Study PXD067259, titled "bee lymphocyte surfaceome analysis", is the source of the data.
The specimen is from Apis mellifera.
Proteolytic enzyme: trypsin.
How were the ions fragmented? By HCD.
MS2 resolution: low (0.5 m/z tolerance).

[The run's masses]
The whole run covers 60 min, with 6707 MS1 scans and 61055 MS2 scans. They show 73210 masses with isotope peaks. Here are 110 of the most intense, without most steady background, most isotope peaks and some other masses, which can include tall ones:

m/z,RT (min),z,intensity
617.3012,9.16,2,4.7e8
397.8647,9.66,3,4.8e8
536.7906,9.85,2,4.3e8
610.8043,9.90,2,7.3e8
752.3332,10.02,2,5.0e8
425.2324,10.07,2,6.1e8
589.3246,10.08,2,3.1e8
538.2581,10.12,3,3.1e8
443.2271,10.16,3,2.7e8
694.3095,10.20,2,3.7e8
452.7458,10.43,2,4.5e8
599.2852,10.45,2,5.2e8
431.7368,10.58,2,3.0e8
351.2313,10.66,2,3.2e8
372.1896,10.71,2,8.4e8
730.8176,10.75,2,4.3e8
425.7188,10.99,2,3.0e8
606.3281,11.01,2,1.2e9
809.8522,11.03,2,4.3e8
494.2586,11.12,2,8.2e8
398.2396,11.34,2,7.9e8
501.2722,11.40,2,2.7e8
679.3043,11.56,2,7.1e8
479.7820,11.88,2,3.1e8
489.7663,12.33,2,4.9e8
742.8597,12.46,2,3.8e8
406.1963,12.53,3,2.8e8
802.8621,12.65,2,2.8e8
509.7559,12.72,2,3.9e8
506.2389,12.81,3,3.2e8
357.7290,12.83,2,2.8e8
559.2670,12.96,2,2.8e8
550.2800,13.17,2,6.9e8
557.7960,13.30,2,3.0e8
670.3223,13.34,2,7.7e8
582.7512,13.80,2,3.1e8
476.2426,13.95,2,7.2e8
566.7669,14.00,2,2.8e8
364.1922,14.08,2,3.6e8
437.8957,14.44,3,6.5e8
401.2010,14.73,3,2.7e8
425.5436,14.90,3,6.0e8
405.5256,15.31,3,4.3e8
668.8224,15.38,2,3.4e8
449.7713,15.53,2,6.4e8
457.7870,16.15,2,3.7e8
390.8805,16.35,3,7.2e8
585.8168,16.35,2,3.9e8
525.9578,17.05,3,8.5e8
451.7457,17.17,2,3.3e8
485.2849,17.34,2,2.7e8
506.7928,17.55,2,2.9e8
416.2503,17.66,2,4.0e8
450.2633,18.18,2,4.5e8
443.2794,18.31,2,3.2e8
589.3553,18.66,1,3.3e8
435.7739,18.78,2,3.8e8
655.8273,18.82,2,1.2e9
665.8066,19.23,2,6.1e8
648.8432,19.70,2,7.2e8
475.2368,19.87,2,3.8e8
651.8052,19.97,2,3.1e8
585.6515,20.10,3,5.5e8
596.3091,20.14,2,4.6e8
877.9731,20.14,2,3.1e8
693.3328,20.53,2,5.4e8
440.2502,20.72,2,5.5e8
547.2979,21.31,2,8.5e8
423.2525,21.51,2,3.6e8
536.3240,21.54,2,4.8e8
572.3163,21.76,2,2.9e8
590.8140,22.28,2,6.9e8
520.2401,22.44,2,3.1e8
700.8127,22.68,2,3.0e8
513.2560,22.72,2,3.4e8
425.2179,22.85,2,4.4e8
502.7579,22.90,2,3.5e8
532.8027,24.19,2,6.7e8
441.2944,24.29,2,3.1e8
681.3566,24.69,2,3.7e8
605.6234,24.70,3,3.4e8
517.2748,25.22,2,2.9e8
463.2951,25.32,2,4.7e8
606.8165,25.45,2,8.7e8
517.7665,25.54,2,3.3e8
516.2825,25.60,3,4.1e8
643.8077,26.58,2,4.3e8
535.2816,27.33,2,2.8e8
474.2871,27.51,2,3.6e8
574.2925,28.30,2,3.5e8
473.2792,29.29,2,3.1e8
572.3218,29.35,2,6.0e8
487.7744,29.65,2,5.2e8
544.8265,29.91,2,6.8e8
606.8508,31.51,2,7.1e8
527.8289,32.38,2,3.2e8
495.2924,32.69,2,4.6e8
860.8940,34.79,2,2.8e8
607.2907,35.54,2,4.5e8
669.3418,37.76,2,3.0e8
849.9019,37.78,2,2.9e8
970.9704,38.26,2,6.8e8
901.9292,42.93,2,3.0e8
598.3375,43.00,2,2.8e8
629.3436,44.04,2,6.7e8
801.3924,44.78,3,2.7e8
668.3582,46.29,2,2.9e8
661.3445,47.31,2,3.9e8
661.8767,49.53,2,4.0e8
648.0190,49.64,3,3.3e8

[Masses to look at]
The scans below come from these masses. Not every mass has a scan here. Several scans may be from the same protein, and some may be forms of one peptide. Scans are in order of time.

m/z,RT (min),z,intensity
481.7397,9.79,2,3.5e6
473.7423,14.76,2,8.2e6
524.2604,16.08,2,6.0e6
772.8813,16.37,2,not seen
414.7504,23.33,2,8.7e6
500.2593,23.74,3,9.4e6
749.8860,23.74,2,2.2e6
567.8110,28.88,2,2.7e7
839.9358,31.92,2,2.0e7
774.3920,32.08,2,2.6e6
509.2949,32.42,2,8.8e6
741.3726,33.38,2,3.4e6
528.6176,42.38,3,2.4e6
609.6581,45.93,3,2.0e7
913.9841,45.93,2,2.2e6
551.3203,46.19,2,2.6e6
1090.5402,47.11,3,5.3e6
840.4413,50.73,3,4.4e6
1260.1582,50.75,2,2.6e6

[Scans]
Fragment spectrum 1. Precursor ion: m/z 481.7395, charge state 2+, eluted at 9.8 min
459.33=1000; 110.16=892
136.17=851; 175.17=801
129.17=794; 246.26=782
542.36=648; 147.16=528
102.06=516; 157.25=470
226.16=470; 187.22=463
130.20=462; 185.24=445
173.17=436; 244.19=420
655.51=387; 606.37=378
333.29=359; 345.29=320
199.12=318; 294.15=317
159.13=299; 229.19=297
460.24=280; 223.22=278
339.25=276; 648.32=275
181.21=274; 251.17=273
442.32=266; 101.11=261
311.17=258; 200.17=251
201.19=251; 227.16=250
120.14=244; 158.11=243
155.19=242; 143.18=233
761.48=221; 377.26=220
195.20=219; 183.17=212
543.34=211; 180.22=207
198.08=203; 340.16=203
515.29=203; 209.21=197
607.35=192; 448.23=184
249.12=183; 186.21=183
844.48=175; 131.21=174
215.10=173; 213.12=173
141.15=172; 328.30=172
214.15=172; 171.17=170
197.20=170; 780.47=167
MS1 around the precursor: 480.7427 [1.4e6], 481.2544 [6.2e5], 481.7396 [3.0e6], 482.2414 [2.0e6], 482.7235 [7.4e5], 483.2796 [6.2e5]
Matched peaks: 175.17 is y1, 246.26 is y2, 345.29 is y3, 459.33 is y4, 606.37 is y5, 244.19 is b2, 157.25 is y1-H2O, 229.19 is y2-NH3, 328.30 is y3-NH3, 442.32 is y4-NH3, 226.16 is b2-H2O, 339.25 is b3-H2O, 102.06 is a1, 460.24 is y4 13C, 607.35 is y5 13C
Putative peptide: ENLM(ox)NVAR (very strong)

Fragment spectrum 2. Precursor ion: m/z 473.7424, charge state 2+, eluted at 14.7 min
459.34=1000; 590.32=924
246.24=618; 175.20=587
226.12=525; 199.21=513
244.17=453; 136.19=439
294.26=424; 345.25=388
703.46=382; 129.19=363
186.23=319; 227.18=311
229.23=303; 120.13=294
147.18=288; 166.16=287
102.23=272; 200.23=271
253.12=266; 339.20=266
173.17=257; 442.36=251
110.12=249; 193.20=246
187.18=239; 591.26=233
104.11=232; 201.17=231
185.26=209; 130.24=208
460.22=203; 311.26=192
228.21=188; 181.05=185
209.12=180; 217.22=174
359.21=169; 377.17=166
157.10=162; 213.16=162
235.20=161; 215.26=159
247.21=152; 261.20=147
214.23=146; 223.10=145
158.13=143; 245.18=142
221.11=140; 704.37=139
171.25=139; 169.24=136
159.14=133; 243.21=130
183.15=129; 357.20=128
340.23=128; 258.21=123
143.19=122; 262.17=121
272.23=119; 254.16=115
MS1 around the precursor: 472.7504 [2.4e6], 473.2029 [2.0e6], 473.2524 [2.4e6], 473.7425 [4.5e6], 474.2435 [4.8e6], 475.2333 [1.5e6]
Compared with scan 1, this peptide measures about 15.99 Da lighter. The peaks in common include scan 1's b2, y1, y2, y3 and y4. Moved by the same mass: that scan's y5 to 590.32.
Matched peaks: 175.20 is y1, 246.24 is y2, 345.25 is y3, 459.34 is y4, 590.32 is y5, 703.46 is y6, 244.17 is b2, 357.20 is b3, 442.36 is y4-NH3, 226.12 is b2-H2O, 339.20 is b3-H2O, 104.11 is M immonium, 460.22 is y4 13C, 591.26 is y5 13C, 704.37 is y6 13C
Putative peptide: ENLMNVAR (very strong)

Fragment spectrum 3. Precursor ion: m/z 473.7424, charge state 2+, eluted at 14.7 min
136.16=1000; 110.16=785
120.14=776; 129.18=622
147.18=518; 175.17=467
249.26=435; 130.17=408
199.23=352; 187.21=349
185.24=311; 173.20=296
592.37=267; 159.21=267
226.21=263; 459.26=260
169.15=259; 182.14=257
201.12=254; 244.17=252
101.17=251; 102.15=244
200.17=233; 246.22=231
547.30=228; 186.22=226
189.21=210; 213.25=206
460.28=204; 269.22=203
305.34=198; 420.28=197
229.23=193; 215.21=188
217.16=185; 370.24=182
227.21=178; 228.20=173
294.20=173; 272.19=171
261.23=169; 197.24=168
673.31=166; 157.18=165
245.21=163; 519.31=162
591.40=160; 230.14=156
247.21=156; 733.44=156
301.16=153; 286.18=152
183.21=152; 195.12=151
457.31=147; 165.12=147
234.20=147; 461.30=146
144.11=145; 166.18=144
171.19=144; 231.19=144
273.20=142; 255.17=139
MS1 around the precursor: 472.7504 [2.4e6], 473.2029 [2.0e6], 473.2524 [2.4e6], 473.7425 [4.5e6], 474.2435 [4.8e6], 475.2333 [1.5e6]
Same precursor as scan 2 and at about the same time. Recurring here: scan 2's b2, y1, y2 and y4.
Matched peaks: 175.17 is y1, 246.22 is y2, 459.26 is y4, 244.17 is b2, 157.18 is y1-H2O, 226.21 is b2-H2O
Putative peptide: ENLMNVAR (strong)

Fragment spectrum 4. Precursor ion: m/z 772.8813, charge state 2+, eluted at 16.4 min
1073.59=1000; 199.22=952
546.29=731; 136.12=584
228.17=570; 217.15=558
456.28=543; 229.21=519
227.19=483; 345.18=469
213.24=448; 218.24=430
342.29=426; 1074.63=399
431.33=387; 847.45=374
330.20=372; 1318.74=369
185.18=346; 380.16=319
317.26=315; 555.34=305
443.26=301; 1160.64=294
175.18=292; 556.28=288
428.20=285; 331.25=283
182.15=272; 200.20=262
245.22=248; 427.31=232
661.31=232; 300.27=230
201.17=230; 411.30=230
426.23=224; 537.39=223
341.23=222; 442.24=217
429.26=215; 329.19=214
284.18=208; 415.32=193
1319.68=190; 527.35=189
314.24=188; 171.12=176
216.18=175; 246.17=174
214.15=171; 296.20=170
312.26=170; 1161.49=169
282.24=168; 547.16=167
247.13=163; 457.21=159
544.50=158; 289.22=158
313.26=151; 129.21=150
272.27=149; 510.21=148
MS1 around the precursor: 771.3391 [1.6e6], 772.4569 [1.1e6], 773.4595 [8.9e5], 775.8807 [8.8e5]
Matched peaks: 175.18 is y1, 289.22 is y2, 546.29 is y5, 661.31 is y6, 847.45 is y8, 1073.59 is y10, 537.39 is y10^2, 1160.64 is y11, 1318.74 is y13, 227.19 is b2, 284.18 is b3, 272.27 is y2-NH3, 199.22 is a2, 547.16 is y5 13C, 1074.63 is y10 13C, 1161.49 is y11 13C, 1319.68 is y13 13C
Putative peptide: ILGTSPESVDGAENR (very strong)

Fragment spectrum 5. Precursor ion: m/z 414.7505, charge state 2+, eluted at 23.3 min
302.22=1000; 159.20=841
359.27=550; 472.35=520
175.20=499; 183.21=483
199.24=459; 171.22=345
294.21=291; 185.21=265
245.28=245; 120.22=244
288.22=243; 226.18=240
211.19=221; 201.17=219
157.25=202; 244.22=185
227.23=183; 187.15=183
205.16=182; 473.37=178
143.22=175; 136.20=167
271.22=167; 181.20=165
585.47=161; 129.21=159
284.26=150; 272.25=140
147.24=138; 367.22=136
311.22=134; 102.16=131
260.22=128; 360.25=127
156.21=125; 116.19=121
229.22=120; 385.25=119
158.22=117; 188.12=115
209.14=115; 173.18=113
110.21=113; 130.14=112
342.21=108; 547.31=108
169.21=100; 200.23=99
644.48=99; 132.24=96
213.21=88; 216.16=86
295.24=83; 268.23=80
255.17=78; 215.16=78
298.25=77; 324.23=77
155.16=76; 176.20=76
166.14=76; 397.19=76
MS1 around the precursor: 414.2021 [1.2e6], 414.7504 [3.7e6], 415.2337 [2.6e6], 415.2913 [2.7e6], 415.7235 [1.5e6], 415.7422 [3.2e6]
Matched peaks: 175.20 is y1, 288.22 is y2, 359.27 is y3, 472.35 is y4, 585.47 is y5, 244.22 is b2, 271.22 is y2-NH3, 342.21 is y3-NH3, 226.18 is b2-H2O, 102.16 is a1, 216.16 is a2, 360.25 is y3 13C, 473.37 is y4 13C
Putative peptide: ENILALR (strong)

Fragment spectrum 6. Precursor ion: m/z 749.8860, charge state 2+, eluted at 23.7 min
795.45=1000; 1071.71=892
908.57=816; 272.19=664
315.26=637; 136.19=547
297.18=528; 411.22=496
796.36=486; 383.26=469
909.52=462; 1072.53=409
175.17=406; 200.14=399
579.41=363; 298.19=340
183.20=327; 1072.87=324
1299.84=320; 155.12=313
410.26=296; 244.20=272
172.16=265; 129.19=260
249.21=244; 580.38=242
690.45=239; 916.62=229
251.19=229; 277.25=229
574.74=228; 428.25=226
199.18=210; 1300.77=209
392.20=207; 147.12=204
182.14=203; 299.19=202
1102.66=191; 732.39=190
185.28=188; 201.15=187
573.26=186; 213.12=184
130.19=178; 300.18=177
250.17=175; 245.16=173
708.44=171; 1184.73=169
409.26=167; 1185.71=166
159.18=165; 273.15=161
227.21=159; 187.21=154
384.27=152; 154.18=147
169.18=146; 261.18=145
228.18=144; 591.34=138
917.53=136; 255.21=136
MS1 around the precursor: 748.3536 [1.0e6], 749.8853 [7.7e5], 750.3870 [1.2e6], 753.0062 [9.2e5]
Matched peaks: 175.17 is y1, 272.19 is y2, 409.26 is y3, 579.41 is y5, 708.44 is y6, 795.45 is y7, 908.57 is y8, 1071.71 is y9, 1184.73 is y10, 1299.84 is y11, 200.14 is b2, 315.26 is b3, 428.25 is b4, 591.34 is b5, 255.21 is y2-NH3, 392.20 is y3-NH3, 690.45 is y6-H2O, 182.14 is b2-H2O, 183.20 is b2-NH3, 297.18 is b3-H2O, 410.26 is b4-H2O, 411.22 is b4-NH3, 573.26 is b5-H2O, 172.16 is a2, 136.19 is Y immonium, 796.36 is y7 13C, 909.52 is y8 13C, 1072.53 is y9 13C, 1300.77 is y11 13C
Putative peptide: QADIYISEGLHPR (very strong)

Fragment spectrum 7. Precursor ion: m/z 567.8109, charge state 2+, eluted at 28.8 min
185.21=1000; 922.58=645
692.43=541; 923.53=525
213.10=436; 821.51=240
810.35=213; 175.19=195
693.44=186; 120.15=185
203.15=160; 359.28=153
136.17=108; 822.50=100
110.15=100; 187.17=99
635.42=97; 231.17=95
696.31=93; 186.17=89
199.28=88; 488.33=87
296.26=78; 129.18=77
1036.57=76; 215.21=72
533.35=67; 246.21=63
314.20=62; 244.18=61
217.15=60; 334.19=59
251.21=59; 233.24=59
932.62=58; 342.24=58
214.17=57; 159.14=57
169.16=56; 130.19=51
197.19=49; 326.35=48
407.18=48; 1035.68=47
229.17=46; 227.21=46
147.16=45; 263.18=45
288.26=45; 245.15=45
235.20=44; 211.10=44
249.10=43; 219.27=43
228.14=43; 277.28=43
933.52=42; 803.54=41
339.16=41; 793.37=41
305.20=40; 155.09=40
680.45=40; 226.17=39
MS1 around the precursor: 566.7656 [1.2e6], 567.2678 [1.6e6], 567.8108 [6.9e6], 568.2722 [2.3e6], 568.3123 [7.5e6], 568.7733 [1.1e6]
Matched peaks: 175.19 is y1, 246.21 is y2, 359.28 is y3, 488.33 is y4, 635.42 is y5, 692.43 is y6, 821.51 is y7, 922.58 is y8, 1035.68 is y9, 213.10 is b2, 314.20 is b3, 229.17 is y2-NH3, 342.24 is y3-NH3, 803.54 is y7-H2O, 296.26 is b3-H2O, 185.21 is a2, 120.15 is F immonium, 693.44 is y6 13C, 822.50 is y7 13C
Putative peptide: VLTEGFELAR (very strong)

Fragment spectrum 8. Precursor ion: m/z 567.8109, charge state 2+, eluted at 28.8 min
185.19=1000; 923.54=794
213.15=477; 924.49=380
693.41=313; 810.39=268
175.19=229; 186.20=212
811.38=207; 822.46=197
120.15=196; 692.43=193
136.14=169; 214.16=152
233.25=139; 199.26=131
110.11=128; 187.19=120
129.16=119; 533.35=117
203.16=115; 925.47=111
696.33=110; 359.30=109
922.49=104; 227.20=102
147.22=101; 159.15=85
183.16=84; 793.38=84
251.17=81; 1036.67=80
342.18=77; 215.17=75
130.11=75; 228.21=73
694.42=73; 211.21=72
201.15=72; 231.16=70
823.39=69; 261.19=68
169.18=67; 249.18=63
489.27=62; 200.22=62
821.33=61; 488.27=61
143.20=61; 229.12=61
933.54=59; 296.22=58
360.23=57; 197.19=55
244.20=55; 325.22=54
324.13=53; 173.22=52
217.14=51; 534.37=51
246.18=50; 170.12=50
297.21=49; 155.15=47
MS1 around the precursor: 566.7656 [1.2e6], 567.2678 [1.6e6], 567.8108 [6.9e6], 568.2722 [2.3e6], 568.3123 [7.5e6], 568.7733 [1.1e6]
The same precursor as scan 7 and at about the same time. The peaks in common include that scan's b2, y1, y2, y3, y4, y6 and y8.
Matched peaks: 175.19 is y1, 246.18 is y2, 359.30 is y3, 488.27 is y4, 692.43 is y6, 922.49 is y8, 213.15 is b2, 342.18 is y3-NH3, 296.22 is b3-H2O, 185.19 is a2, 120.15 is F immonium
Putative peptide: VLTEGFELAR (very strong)

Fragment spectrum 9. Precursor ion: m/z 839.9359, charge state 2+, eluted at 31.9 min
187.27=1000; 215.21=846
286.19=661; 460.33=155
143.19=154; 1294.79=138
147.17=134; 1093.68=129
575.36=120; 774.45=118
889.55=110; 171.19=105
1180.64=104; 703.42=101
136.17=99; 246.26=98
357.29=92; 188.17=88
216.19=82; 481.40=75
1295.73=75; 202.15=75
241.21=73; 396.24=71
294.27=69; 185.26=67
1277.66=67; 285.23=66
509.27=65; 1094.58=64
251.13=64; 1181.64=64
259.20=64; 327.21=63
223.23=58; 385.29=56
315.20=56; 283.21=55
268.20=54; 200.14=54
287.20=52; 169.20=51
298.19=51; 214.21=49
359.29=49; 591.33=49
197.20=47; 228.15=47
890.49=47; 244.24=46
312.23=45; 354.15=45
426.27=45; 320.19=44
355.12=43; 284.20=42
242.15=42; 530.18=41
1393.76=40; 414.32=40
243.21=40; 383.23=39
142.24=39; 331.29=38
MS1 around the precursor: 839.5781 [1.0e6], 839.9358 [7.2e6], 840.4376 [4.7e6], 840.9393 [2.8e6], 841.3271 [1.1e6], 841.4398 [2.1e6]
Matched peaks: 147.17 is y1, 246.26 is y2, 359.29 is y3, 460.33 is y4, 575.36 is y5, 703.42 is y6, 774.45 is y7, 889.55 is y8, 1093.68 is y10, 1180.64 is y11, 1294.79 is y12, 1393.76 is y13, 215.21 is b2, 286.19 is b3, 385.29 is b4, 228.15 is y2-H2O, 1277.66 is y12-NH3, 197.20 is b2-H2O, 268.20 is b3-H2O, 481.40 is b5-H2O, 187.27 is a2, 357.29 is a4, 890.49 is y8 13C, 1094.58 is y10 13C, 1181.64 is y11 13C, 1295.73 is y12 13C
Putative peptide: TLAVNSGFDAQDTIVK (very strong)

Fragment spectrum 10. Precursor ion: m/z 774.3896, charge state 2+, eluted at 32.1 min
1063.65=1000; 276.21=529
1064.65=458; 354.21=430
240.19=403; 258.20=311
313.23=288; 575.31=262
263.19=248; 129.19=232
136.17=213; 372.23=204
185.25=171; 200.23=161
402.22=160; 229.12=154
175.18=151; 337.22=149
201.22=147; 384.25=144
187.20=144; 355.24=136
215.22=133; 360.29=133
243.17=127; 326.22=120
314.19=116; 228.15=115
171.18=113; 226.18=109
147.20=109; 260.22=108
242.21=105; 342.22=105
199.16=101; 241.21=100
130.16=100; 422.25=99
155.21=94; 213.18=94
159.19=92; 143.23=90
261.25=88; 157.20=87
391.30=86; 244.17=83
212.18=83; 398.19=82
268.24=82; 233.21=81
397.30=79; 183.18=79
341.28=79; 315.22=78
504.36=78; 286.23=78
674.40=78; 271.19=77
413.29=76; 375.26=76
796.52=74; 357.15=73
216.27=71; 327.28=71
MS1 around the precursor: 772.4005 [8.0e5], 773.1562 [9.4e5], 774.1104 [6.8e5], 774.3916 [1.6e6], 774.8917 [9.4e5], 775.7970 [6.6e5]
Matched peaks: 175.18 is y1, 276.21 is y2, 391.30 is y3, 504.36 is y4, 796.52 is y6, 1063.65 is y9, 258.20 is b2, 372.23 is b3, 157.20 is y1-H2O, 240.19 is b2-H2O, 354.21 is b3-H2O, 136.17 is Y immonium, 1064.65 is y9 13C
Putative peptide: EQNIPGIYEIDTR (very strong)

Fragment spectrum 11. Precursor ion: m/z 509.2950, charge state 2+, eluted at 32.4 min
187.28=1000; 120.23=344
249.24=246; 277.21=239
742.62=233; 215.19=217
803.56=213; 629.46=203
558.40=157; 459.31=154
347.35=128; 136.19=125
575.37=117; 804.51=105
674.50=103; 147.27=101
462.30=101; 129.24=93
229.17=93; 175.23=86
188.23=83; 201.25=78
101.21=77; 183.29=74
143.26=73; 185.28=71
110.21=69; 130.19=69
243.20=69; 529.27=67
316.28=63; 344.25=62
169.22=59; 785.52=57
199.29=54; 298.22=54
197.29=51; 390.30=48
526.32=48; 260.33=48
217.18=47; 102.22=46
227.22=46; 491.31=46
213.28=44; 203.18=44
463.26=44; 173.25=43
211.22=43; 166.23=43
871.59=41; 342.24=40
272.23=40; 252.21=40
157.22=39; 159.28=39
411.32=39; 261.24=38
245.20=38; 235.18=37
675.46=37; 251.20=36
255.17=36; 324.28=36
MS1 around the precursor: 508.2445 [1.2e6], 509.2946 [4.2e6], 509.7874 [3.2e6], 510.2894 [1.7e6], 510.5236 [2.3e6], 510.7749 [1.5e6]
Matched peaks: 147.27 is y1, 260.33 is y2, 347.35 is y3, 462.30 is y4, 575.37 is y5, 674.50 is y6, 803.56 is y7, 215.19 is b2, 344.25 is b3, 871.59 is b8, 129.24 is y1-H2O, 558.40 is y5-NH3, 785.52 is y7-H2O, 197.29 is b2-H2O, 187.28 is a2, 316.28 is a3, 675.46 is y6 13C, 804.51 is y7 13C
Putative peptide: TLEVLDSLK (very strong)

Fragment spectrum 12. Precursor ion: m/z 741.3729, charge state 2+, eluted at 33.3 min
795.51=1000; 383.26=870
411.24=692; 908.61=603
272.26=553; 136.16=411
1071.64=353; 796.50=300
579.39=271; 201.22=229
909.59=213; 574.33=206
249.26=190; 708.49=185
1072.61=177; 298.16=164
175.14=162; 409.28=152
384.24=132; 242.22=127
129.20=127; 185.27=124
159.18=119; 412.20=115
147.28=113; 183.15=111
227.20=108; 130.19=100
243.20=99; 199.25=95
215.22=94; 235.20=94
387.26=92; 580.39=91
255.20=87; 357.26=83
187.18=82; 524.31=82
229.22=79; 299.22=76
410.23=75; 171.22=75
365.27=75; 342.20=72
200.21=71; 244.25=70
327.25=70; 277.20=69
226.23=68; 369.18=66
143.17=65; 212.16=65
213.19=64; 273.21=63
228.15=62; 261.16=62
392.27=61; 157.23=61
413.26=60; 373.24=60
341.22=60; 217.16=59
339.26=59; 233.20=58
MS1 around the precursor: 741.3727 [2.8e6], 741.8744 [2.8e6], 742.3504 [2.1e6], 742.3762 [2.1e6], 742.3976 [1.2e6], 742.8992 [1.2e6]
Relative to scan 6, the neutral mass is about 17.03 Da lighter. Shared peaks include scan 6's y1, y2, y3, y5, y6, y7, y8 and y9. Moved by the same mass: scan 6's b2 to 183.15, b3 to 298.16, b4 to 411.24, b5 to 574.33.
Matched peaks: 175.14 is y1, 272.26 is y2, 409.28 is y3, 579.39 is y5, 708.49 is y6, 795.51 is y7, 908.61 is y8, 1071.64 is y9, 183.15 is b2, 298.16 is b3, 411.24 is b4, 574.33 is b5, 157.23 is y1-H2O, 255.20 is y2-NH3, 392.27 is y3-NH3, 383.26 is a4, 136.16 is Y immonium, 412.20 is b4 13C, 580.39 is y5 13C, 796.50 is y7 13C, 909.59 is y8 13C, 1072.61 is y9 13C
Putative peptide: (pyro)-QADIYISEGLHPR (very strong)

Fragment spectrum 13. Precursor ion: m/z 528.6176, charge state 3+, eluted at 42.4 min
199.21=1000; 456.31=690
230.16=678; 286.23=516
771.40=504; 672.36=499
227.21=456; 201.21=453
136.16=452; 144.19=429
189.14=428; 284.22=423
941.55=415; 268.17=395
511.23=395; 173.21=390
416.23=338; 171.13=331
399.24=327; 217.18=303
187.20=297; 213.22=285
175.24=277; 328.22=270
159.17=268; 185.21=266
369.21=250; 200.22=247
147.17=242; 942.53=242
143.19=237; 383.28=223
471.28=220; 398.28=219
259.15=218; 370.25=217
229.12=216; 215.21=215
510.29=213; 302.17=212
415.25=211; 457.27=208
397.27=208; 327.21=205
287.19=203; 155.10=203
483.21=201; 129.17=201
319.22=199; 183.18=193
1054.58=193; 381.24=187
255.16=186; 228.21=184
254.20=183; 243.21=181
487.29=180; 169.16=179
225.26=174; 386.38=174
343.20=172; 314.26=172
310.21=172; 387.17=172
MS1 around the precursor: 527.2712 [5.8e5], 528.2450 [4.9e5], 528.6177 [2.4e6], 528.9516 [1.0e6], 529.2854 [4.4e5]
Matched peaks: 175.24 is y1, 319.22 is y3, 456.31 is y4, 672.36 is y6, 771.40 is y7, 386.38 is y7^2, 941.55 is y9, 471.28 is y9^2, 1054.58 is y10, 217.18 is b2, 302.17 is y3-NH3, 399.24 is b4-H2O, 398.28 is b8-H2O^2, 189.14 is a2, 286.23 is y5^2 or b3-H2O, 457.27 is y4 13C, 942.53 is y9 13C
Putative peptide: DTSLILGIVTDHGSR (very strong)

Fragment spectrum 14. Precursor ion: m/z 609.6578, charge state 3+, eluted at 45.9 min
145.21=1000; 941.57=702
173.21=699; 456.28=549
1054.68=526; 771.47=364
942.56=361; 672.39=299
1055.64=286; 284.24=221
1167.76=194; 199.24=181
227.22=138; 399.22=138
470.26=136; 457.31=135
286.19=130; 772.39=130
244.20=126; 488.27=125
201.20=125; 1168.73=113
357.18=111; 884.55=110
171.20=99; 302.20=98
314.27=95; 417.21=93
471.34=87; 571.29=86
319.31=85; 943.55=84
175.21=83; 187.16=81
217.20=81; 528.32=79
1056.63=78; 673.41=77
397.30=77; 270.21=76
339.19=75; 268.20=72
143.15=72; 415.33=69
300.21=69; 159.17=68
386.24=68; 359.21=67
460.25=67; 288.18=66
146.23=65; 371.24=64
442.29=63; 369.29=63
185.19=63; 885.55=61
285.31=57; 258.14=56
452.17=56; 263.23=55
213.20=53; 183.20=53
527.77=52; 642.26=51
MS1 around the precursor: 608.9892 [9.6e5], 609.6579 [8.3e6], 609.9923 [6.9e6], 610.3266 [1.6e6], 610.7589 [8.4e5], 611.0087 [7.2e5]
Relative to scan 13, this peptide measures about 243.12 Da heavier. Shared peaks include scan 13's y1, y3, y4, y6, y7, y7^2, y9 and y10. Shifted by that mass: that scan's b2 to 460.25 (b5 here).
Matched peaks: 175.21 is y1, 319.31 is y3, 456.28 is y4, 571.29 is y5, 286.19 is y5^2, 672.39 is y6, 771.47 is y7, 386.24 is y7^2, 884.55 is y8, 941.57 is y9, 1054.68 is y10, 527.77 is y10^2, 1167.76 is y11, 173.21 is b2, 244.20 is b3, 359.21 is b4, 460.25 is b5, 302.20 is y3-NH3, 227.22 is b3-NH3, 442.29 is b5-H2O, 145.21 is a2, 457.31 is y4 13C, 673.41 is y6 13C, 772.39 is y7 13C, 885.55 is y8 13C, 942.56 is y9 13C, 1055.64 is y10 13C, 1168.73 is y11 13C
Putative peptide: TAADTSLILGIVTDHGSR (very strong)

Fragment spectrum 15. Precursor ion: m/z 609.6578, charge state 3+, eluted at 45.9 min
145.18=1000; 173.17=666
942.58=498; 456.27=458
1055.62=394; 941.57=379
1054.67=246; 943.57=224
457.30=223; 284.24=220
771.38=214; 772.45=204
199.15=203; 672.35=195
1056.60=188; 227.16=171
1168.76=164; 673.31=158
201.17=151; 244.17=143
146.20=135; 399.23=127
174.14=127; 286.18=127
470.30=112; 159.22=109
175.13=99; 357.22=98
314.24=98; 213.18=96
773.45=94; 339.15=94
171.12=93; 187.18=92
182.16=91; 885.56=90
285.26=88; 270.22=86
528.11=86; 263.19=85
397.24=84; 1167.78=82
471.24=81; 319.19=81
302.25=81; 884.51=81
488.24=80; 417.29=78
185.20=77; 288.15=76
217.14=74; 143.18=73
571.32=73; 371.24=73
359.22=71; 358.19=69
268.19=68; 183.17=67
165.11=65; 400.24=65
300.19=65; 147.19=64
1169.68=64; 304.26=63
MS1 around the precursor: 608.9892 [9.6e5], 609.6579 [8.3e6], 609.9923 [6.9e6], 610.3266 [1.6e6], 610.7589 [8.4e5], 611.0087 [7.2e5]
The same precursor as scan 14 and at about the same time. The peaks in common include scan 14's y5^2, y6, y7, y8, y9, y10, y10^2 and y11.
Matched peaks: 175.13 is y1, 319.19 is y3, 456.27 is y4, 571.32 is y5, 286.18 is y5^2, 672.35 is y6, 771.38 is y7, 884.51 is y8, 941.57 is y9, 1054.67 is y10, 528.11 is y10^2, 1167.78 is y11, 173.17 is b2, 244.17 is b3, 359.22 is b4, 145.18 is a2
Putative peptide: TAADTSLILGIVTDHGSR (very strong)

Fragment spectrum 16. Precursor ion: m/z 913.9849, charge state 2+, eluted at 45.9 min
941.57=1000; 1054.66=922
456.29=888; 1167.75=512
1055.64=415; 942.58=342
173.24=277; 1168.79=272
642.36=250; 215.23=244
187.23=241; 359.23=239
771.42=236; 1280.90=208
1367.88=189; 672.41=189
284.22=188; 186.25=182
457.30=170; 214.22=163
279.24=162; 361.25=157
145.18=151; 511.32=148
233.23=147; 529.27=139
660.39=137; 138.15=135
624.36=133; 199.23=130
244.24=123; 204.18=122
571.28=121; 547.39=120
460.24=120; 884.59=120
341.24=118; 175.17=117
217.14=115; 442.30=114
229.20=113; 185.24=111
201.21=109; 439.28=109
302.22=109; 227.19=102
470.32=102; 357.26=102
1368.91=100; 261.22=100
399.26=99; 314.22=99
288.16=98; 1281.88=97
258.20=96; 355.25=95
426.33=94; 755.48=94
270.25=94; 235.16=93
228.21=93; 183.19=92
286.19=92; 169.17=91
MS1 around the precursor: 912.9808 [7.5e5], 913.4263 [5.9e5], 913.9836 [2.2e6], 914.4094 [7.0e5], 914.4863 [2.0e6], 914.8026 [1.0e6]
The same neutral mass as scan 14, in a different charge state and at about the same time. Recurring here: that scan's y4, y5, y6, y7, y8, y9, y10 and y11.
Matched peaks: 175.17 is y1, 456.29 is y4, 571.28 is y5, 672.41 is y6, 771.42 is y7, 884.59 is y8, 941.57 is y9, 1054.66 is y10, 1167.75 is y11, 1280.90 is y12, 1367.88 is y13, 173.24 is b2, 244.24 is b3, 359.23 is b4, 460.24 is b5, 547.39 is b6, 660.39 is b7, 302.22 is y3-NH3, 439.28 is y4-NH3, 341.24 is b4-H2O, 442.30 is b5-H2O, 529.27 is b6-H2O, 642.36 is b7-H2O, 755.48 is b8-H2O, 145.18 is a2, 457.30 is y4 13C, 942.58 is y9 13C, 1055.64 is y10 13C, 1168.79 is y11 13C, 1281.88 is y12 13C, 1368.91 is y13 13C
Putative peptide: TAADTSLILGIVTDHGSR (very strong)

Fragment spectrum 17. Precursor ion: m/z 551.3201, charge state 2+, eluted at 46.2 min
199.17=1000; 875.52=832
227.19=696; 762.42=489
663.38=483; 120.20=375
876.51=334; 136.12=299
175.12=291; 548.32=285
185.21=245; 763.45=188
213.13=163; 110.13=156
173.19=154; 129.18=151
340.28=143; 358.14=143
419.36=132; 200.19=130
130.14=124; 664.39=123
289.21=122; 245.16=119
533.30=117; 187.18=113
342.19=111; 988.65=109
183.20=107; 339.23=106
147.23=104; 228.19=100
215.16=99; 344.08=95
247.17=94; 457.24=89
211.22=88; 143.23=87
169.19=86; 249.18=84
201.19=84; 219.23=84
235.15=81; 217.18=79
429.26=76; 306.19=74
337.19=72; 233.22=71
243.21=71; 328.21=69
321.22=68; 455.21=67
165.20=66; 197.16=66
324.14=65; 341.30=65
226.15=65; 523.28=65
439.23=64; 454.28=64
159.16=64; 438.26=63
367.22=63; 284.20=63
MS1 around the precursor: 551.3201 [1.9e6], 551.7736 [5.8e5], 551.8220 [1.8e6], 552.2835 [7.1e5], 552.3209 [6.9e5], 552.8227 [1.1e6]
Matched peaks: 175.12 is y1, 306.19 is y2, 419.36 is y3, 548.32 is y4, 663.38 is y5, 762.42 is y6, 875.52 is y7, 438.26 is y7^2, 988.65 is y8, 227.19 is b2, 340.28 is b3, 439.23 is b4, 289.21 is y2-NH3, 429.26 is y7-H2O^2, 199.17 is a2, 664.39 is y5 13C, 763.45 is y6 13C, 876.51 is y7 13C
Putative peptide: LLLVDEIMR (very strong)

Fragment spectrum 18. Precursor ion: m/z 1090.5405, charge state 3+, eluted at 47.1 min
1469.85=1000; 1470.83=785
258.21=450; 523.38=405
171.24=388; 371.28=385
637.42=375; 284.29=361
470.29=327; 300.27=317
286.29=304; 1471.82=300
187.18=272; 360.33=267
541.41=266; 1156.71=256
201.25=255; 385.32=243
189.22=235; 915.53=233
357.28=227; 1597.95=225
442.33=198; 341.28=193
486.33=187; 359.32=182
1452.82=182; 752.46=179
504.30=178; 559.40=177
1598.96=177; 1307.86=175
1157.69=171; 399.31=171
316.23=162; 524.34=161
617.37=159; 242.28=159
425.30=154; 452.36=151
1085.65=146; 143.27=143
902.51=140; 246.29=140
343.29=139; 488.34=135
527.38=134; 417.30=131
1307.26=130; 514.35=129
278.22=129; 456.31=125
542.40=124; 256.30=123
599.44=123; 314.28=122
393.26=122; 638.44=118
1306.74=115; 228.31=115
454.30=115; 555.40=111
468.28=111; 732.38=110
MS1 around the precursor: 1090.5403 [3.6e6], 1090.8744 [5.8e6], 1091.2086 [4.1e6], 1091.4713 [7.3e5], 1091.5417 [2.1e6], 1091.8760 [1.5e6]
Matched peaks: 246.29 is y2, 360.33 is y3, 523.38 is y4, 637.42 is y5, 752.46 is y6, 915.53 is y7, 1085.65 is y9, 1156.71 is y10, 1469.85 is y13, 1597.95 is y14, 1306.74 is y24^2, 189.22 is b2, 359.32 is b4, 488.34 is b5, 559.40 is b6, 228.31 is y2-H2O, 343.29 is y3-NH3, 1452.82 is y13-NH3, 284.29 is b3-H2O, 341.28 is b4-H2O, 470.29 is b5-H2O, 541.41 is b6-H2O, 524.34 is y4 13C, 542.40 is b6-H2O 13C, 638.44 is y5 13C, 1157.69 is y10 13C, 1470.83 is y13 13C, 1598.96 is y14 13C
Putative peptide: STLGEAVGLDISTDEALKPTDAGIYDNYNVK (very strong)

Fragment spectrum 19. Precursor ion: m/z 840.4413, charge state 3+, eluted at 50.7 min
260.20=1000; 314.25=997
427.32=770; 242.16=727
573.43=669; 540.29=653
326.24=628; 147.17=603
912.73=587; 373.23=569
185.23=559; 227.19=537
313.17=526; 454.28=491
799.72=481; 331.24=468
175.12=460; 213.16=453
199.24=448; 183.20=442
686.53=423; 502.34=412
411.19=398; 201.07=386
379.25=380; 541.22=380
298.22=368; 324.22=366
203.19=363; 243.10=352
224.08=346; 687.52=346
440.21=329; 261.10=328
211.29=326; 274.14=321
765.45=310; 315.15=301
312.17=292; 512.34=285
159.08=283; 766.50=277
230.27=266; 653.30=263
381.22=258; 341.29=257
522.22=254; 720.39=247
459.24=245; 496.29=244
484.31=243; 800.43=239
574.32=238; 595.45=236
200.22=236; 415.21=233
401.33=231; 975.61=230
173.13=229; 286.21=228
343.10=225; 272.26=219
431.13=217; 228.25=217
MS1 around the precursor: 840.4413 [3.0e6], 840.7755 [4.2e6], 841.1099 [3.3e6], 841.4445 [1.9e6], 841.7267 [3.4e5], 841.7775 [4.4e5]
Matched peaks: 147.17 is y1, 373.23 is y3, 502.34 is y4, 573.43 is y5, 686.53 is y6, 799.72 is y7, 912.73 is y8, 159.08 is b2, 331.24 is b4, 459.24 is b5, 230.27 is b5^2, 484.31 is y4-H2O, 313.17 is b4-H2O, 242.16 is b3-H2O or y2-H2O, 260.20 is b3 or y2
Putative peptide: ASTAQDDVTGDGTTSTVLIIAELLK (very strong)

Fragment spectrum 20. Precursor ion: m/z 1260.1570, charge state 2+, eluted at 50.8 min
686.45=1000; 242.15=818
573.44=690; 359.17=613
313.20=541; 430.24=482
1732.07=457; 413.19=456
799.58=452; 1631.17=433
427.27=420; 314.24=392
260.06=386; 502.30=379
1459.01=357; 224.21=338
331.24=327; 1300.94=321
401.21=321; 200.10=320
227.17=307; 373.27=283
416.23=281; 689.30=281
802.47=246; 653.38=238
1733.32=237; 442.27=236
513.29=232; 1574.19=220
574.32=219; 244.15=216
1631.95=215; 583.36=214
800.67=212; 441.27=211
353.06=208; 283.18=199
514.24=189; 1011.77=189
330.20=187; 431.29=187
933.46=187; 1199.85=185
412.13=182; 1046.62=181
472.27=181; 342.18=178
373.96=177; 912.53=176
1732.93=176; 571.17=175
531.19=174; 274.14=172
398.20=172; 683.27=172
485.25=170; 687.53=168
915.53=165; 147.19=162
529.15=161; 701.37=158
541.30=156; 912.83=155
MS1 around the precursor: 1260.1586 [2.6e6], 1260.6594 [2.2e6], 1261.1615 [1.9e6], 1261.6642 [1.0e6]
Same neutral mass as scan 19, at another charge and at about the same time. Shared peaks include that scan's b4, y1, y3, y4, y5, y6, y7 and y8.
Matched peaks: 147.19 is y1, 373.27 is y3, 502.30 is y4, 573.44 is y5, 686.45 is y6, 799.58 is y7, 912.53 is y8, 1011.77 is y9, 1199.85 is y11, 1300.94 is y12, 701.37 is y13^2, 1459.01 is y14, 1574.19 is y15, 1631.17 is y16, 1732.07 is y17, 331.24 is b4, 689.30 is b7, 485.25 is y4-NH3, 313.20 is b4-H2O, 441.27 is b5-H2O, 442.27 is b5-NH3, 242.15 is b3-H2O or y2-H2O, 260.06 is b3 or y2, 687.53 is y6 13C, 800.67 is y7 13C, 1732.93 is y17 13C
Putative peptide: ASTAQDDVTGDGTTSTVLIIAELLK (very strong)

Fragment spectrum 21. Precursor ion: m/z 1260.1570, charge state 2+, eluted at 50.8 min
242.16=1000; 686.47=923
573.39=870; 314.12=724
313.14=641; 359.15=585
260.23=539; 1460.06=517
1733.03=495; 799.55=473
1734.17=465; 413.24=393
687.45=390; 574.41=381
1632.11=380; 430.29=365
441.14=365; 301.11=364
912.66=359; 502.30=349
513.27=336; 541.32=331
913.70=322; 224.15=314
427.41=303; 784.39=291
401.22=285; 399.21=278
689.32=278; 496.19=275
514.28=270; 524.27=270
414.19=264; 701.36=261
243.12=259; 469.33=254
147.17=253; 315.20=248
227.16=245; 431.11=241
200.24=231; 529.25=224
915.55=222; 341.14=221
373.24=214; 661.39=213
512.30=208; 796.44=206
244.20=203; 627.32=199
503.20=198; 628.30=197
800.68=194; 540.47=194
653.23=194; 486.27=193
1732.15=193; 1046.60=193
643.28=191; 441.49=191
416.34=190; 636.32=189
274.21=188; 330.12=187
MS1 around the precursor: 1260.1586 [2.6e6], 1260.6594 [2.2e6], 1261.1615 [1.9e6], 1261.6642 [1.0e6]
The same precursor as scan 20 and at about the same time. Recurring here: scan 20's y3, y4, y5, y6, y7, y8, y13^2 and y17.
Matched peaks: 147.17 is y1, 260.23 is y2, 373.24 is y3, 502.30 is y4, 573.39 is y5, 686.47 is y6, 799.55 is y7, 912.66 is y8, 701.36 is y13^2, 1732.15 is y17, 689.32 is b7, 313.14 is b4-H2O, 441.14 is b5-H2O, 661.39 is a7, 242.16 is b3-H2O or y2-H2O, 574.41 is y5 13C, 687.45 is y6 13C, 800.68 is y7 13C
Putative peptide: ASTAQDDVTGDGTTSTVLIIAELLK (very strong)

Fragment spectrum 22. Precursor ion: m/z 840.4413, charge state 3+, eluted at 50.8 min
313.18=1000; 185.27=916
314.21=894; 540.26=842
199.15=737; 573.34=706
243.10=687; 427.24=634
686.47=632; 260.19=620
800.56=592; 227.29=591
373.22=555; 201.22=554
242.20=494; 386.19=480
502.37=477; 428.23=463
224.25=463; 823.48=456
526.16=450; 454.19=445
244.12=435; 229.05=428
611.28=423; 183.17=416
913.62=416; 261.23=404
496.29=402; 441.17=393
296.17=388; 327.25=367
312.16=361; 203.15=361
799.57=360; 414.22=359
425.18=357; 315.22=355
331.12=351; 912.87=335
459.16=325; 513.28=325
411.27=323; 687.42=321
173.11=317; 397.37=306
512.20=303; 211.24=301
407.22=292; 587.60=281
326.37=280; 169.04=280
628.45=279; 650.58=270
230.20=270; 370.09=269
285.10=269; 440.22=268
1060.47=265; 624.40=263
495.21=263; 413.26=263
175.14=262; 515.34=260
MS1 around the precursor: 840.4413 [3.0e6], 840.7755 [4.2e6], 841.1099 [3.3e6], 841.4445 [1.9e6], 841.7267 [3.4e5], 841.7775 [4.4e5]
The same precursor as scan 19 and at about the same time. Shared peaks include scan 19's b4, b5, y3, y4, y5, y6 and y7.
Matched peaks: 260.19 is y2, 373.22 is y3, 502.37 is y4, 573.34 is y5, 686.47 is y6, 799.57 is y7, 331.12 is b4, 459.16 is b5, 313.18 is b4-H2O, 687.42 is y6 13C
Putative peptide: ASTAQDDVTGDGTTSTVLIIAELLK (strong)

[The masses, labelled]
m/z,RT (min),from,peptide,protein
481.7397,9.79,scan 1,ENLM(ox)NVAR,T-complex protein 1 subunit zeta (A0A7M7ML72)
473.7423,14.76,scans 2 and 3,ENLMNVAR,T-complex protein 1 subunit zeta (A0A7M7ML72)
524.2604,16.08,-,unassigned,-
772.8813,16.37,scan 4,ILGTSPESVDGAENR,CAD protein isoform X1 (A0A7M7MSS9)
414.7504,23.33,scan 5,ENILALR,T-complex protein 1 subunit zeta (A0A7M7ML72)
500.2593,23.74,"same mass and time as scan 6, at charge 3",QADIYISEGLHPR,T-complex protein 1 subunit zeta (A0A7M7ML72)
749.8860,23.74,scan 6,QADIYISEGLHPR,T-complex protein 1 subunit zeta (A0A7M7ML72)
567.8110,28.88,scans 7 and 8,VLTEGFELAR,T-complex protein 1 subunit zeta (A0A7M7ML72)
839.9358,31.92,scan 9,TLAVNSGFDAQDTIVK,T-complex protein 1 subunit zeta (A0A7M7ML72)
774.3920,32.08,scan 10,EQNIPGIYEIDTR,CAD protein isoform X1 (A0A7M7MSS9)
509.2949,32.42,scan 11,TLEVLDSLK,T-complex protein 1 subunit zeta (A0A7M7ML72)
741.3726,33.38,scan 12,(pyro)-QADIYISEGLHPR,T-complex protein 1 subunit zeta (A0A7M7ML72)
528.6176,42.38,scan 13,DTSLILGIVTDHGSR,T-complex protein 1 subunit zeta (A0A7M7ML72)
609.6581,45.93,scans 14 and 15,TAADTSLILGIVTDHGSR,T-complex protein 1 subunit zeta (A0A7M7ML72)
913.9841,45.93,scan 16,TAADTSLILGIVTDHGSR,T-complex protein 1 subunit zeta (A0A7M7ML72)
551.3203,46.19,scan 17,LLLVDEIMR,T-complex protein 1 subunit zeta (A0A7M7ML72)
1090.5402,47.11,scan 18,STLGEAVGLDISTDEALKPTDAGIYDNYNVK,T-complex protein 1 subunit zeta (A0A7M7ML72)
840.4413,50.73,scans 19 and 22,ASTAQDDVTGDGTTSTVLIIAELLK,T-complex protein 1 subunit zeta (A0A7M7ML72)
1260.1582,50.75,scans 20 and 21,ASTAQDDVTGDGTTSTVLIIAELLK,T-complex protein 1 subunit zeta (A0A7M7ML72)

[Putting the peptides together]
- Scans 1, 2, 3, 5, 6, 7, 8, 9, 11, 12, 13, 14, 15, 16, 17, 18, 19, 20, 21 and 22: 11 peptides of T-complex protein 1 subunit zeta (LOC551295, A0A7M7ML72). These scans cover residues 80-127, 130-138, 146-153, 200-217, 308-314, 450-465, 471-501 and 515-523 of its 531 residues.
- Scans 4 and 10: 2 peptides of CAD protein isoform X1 (LOC410408, A0A7M7MSS9). These scans cover residues 145-157 and 1070-1084 of its 2302 residues.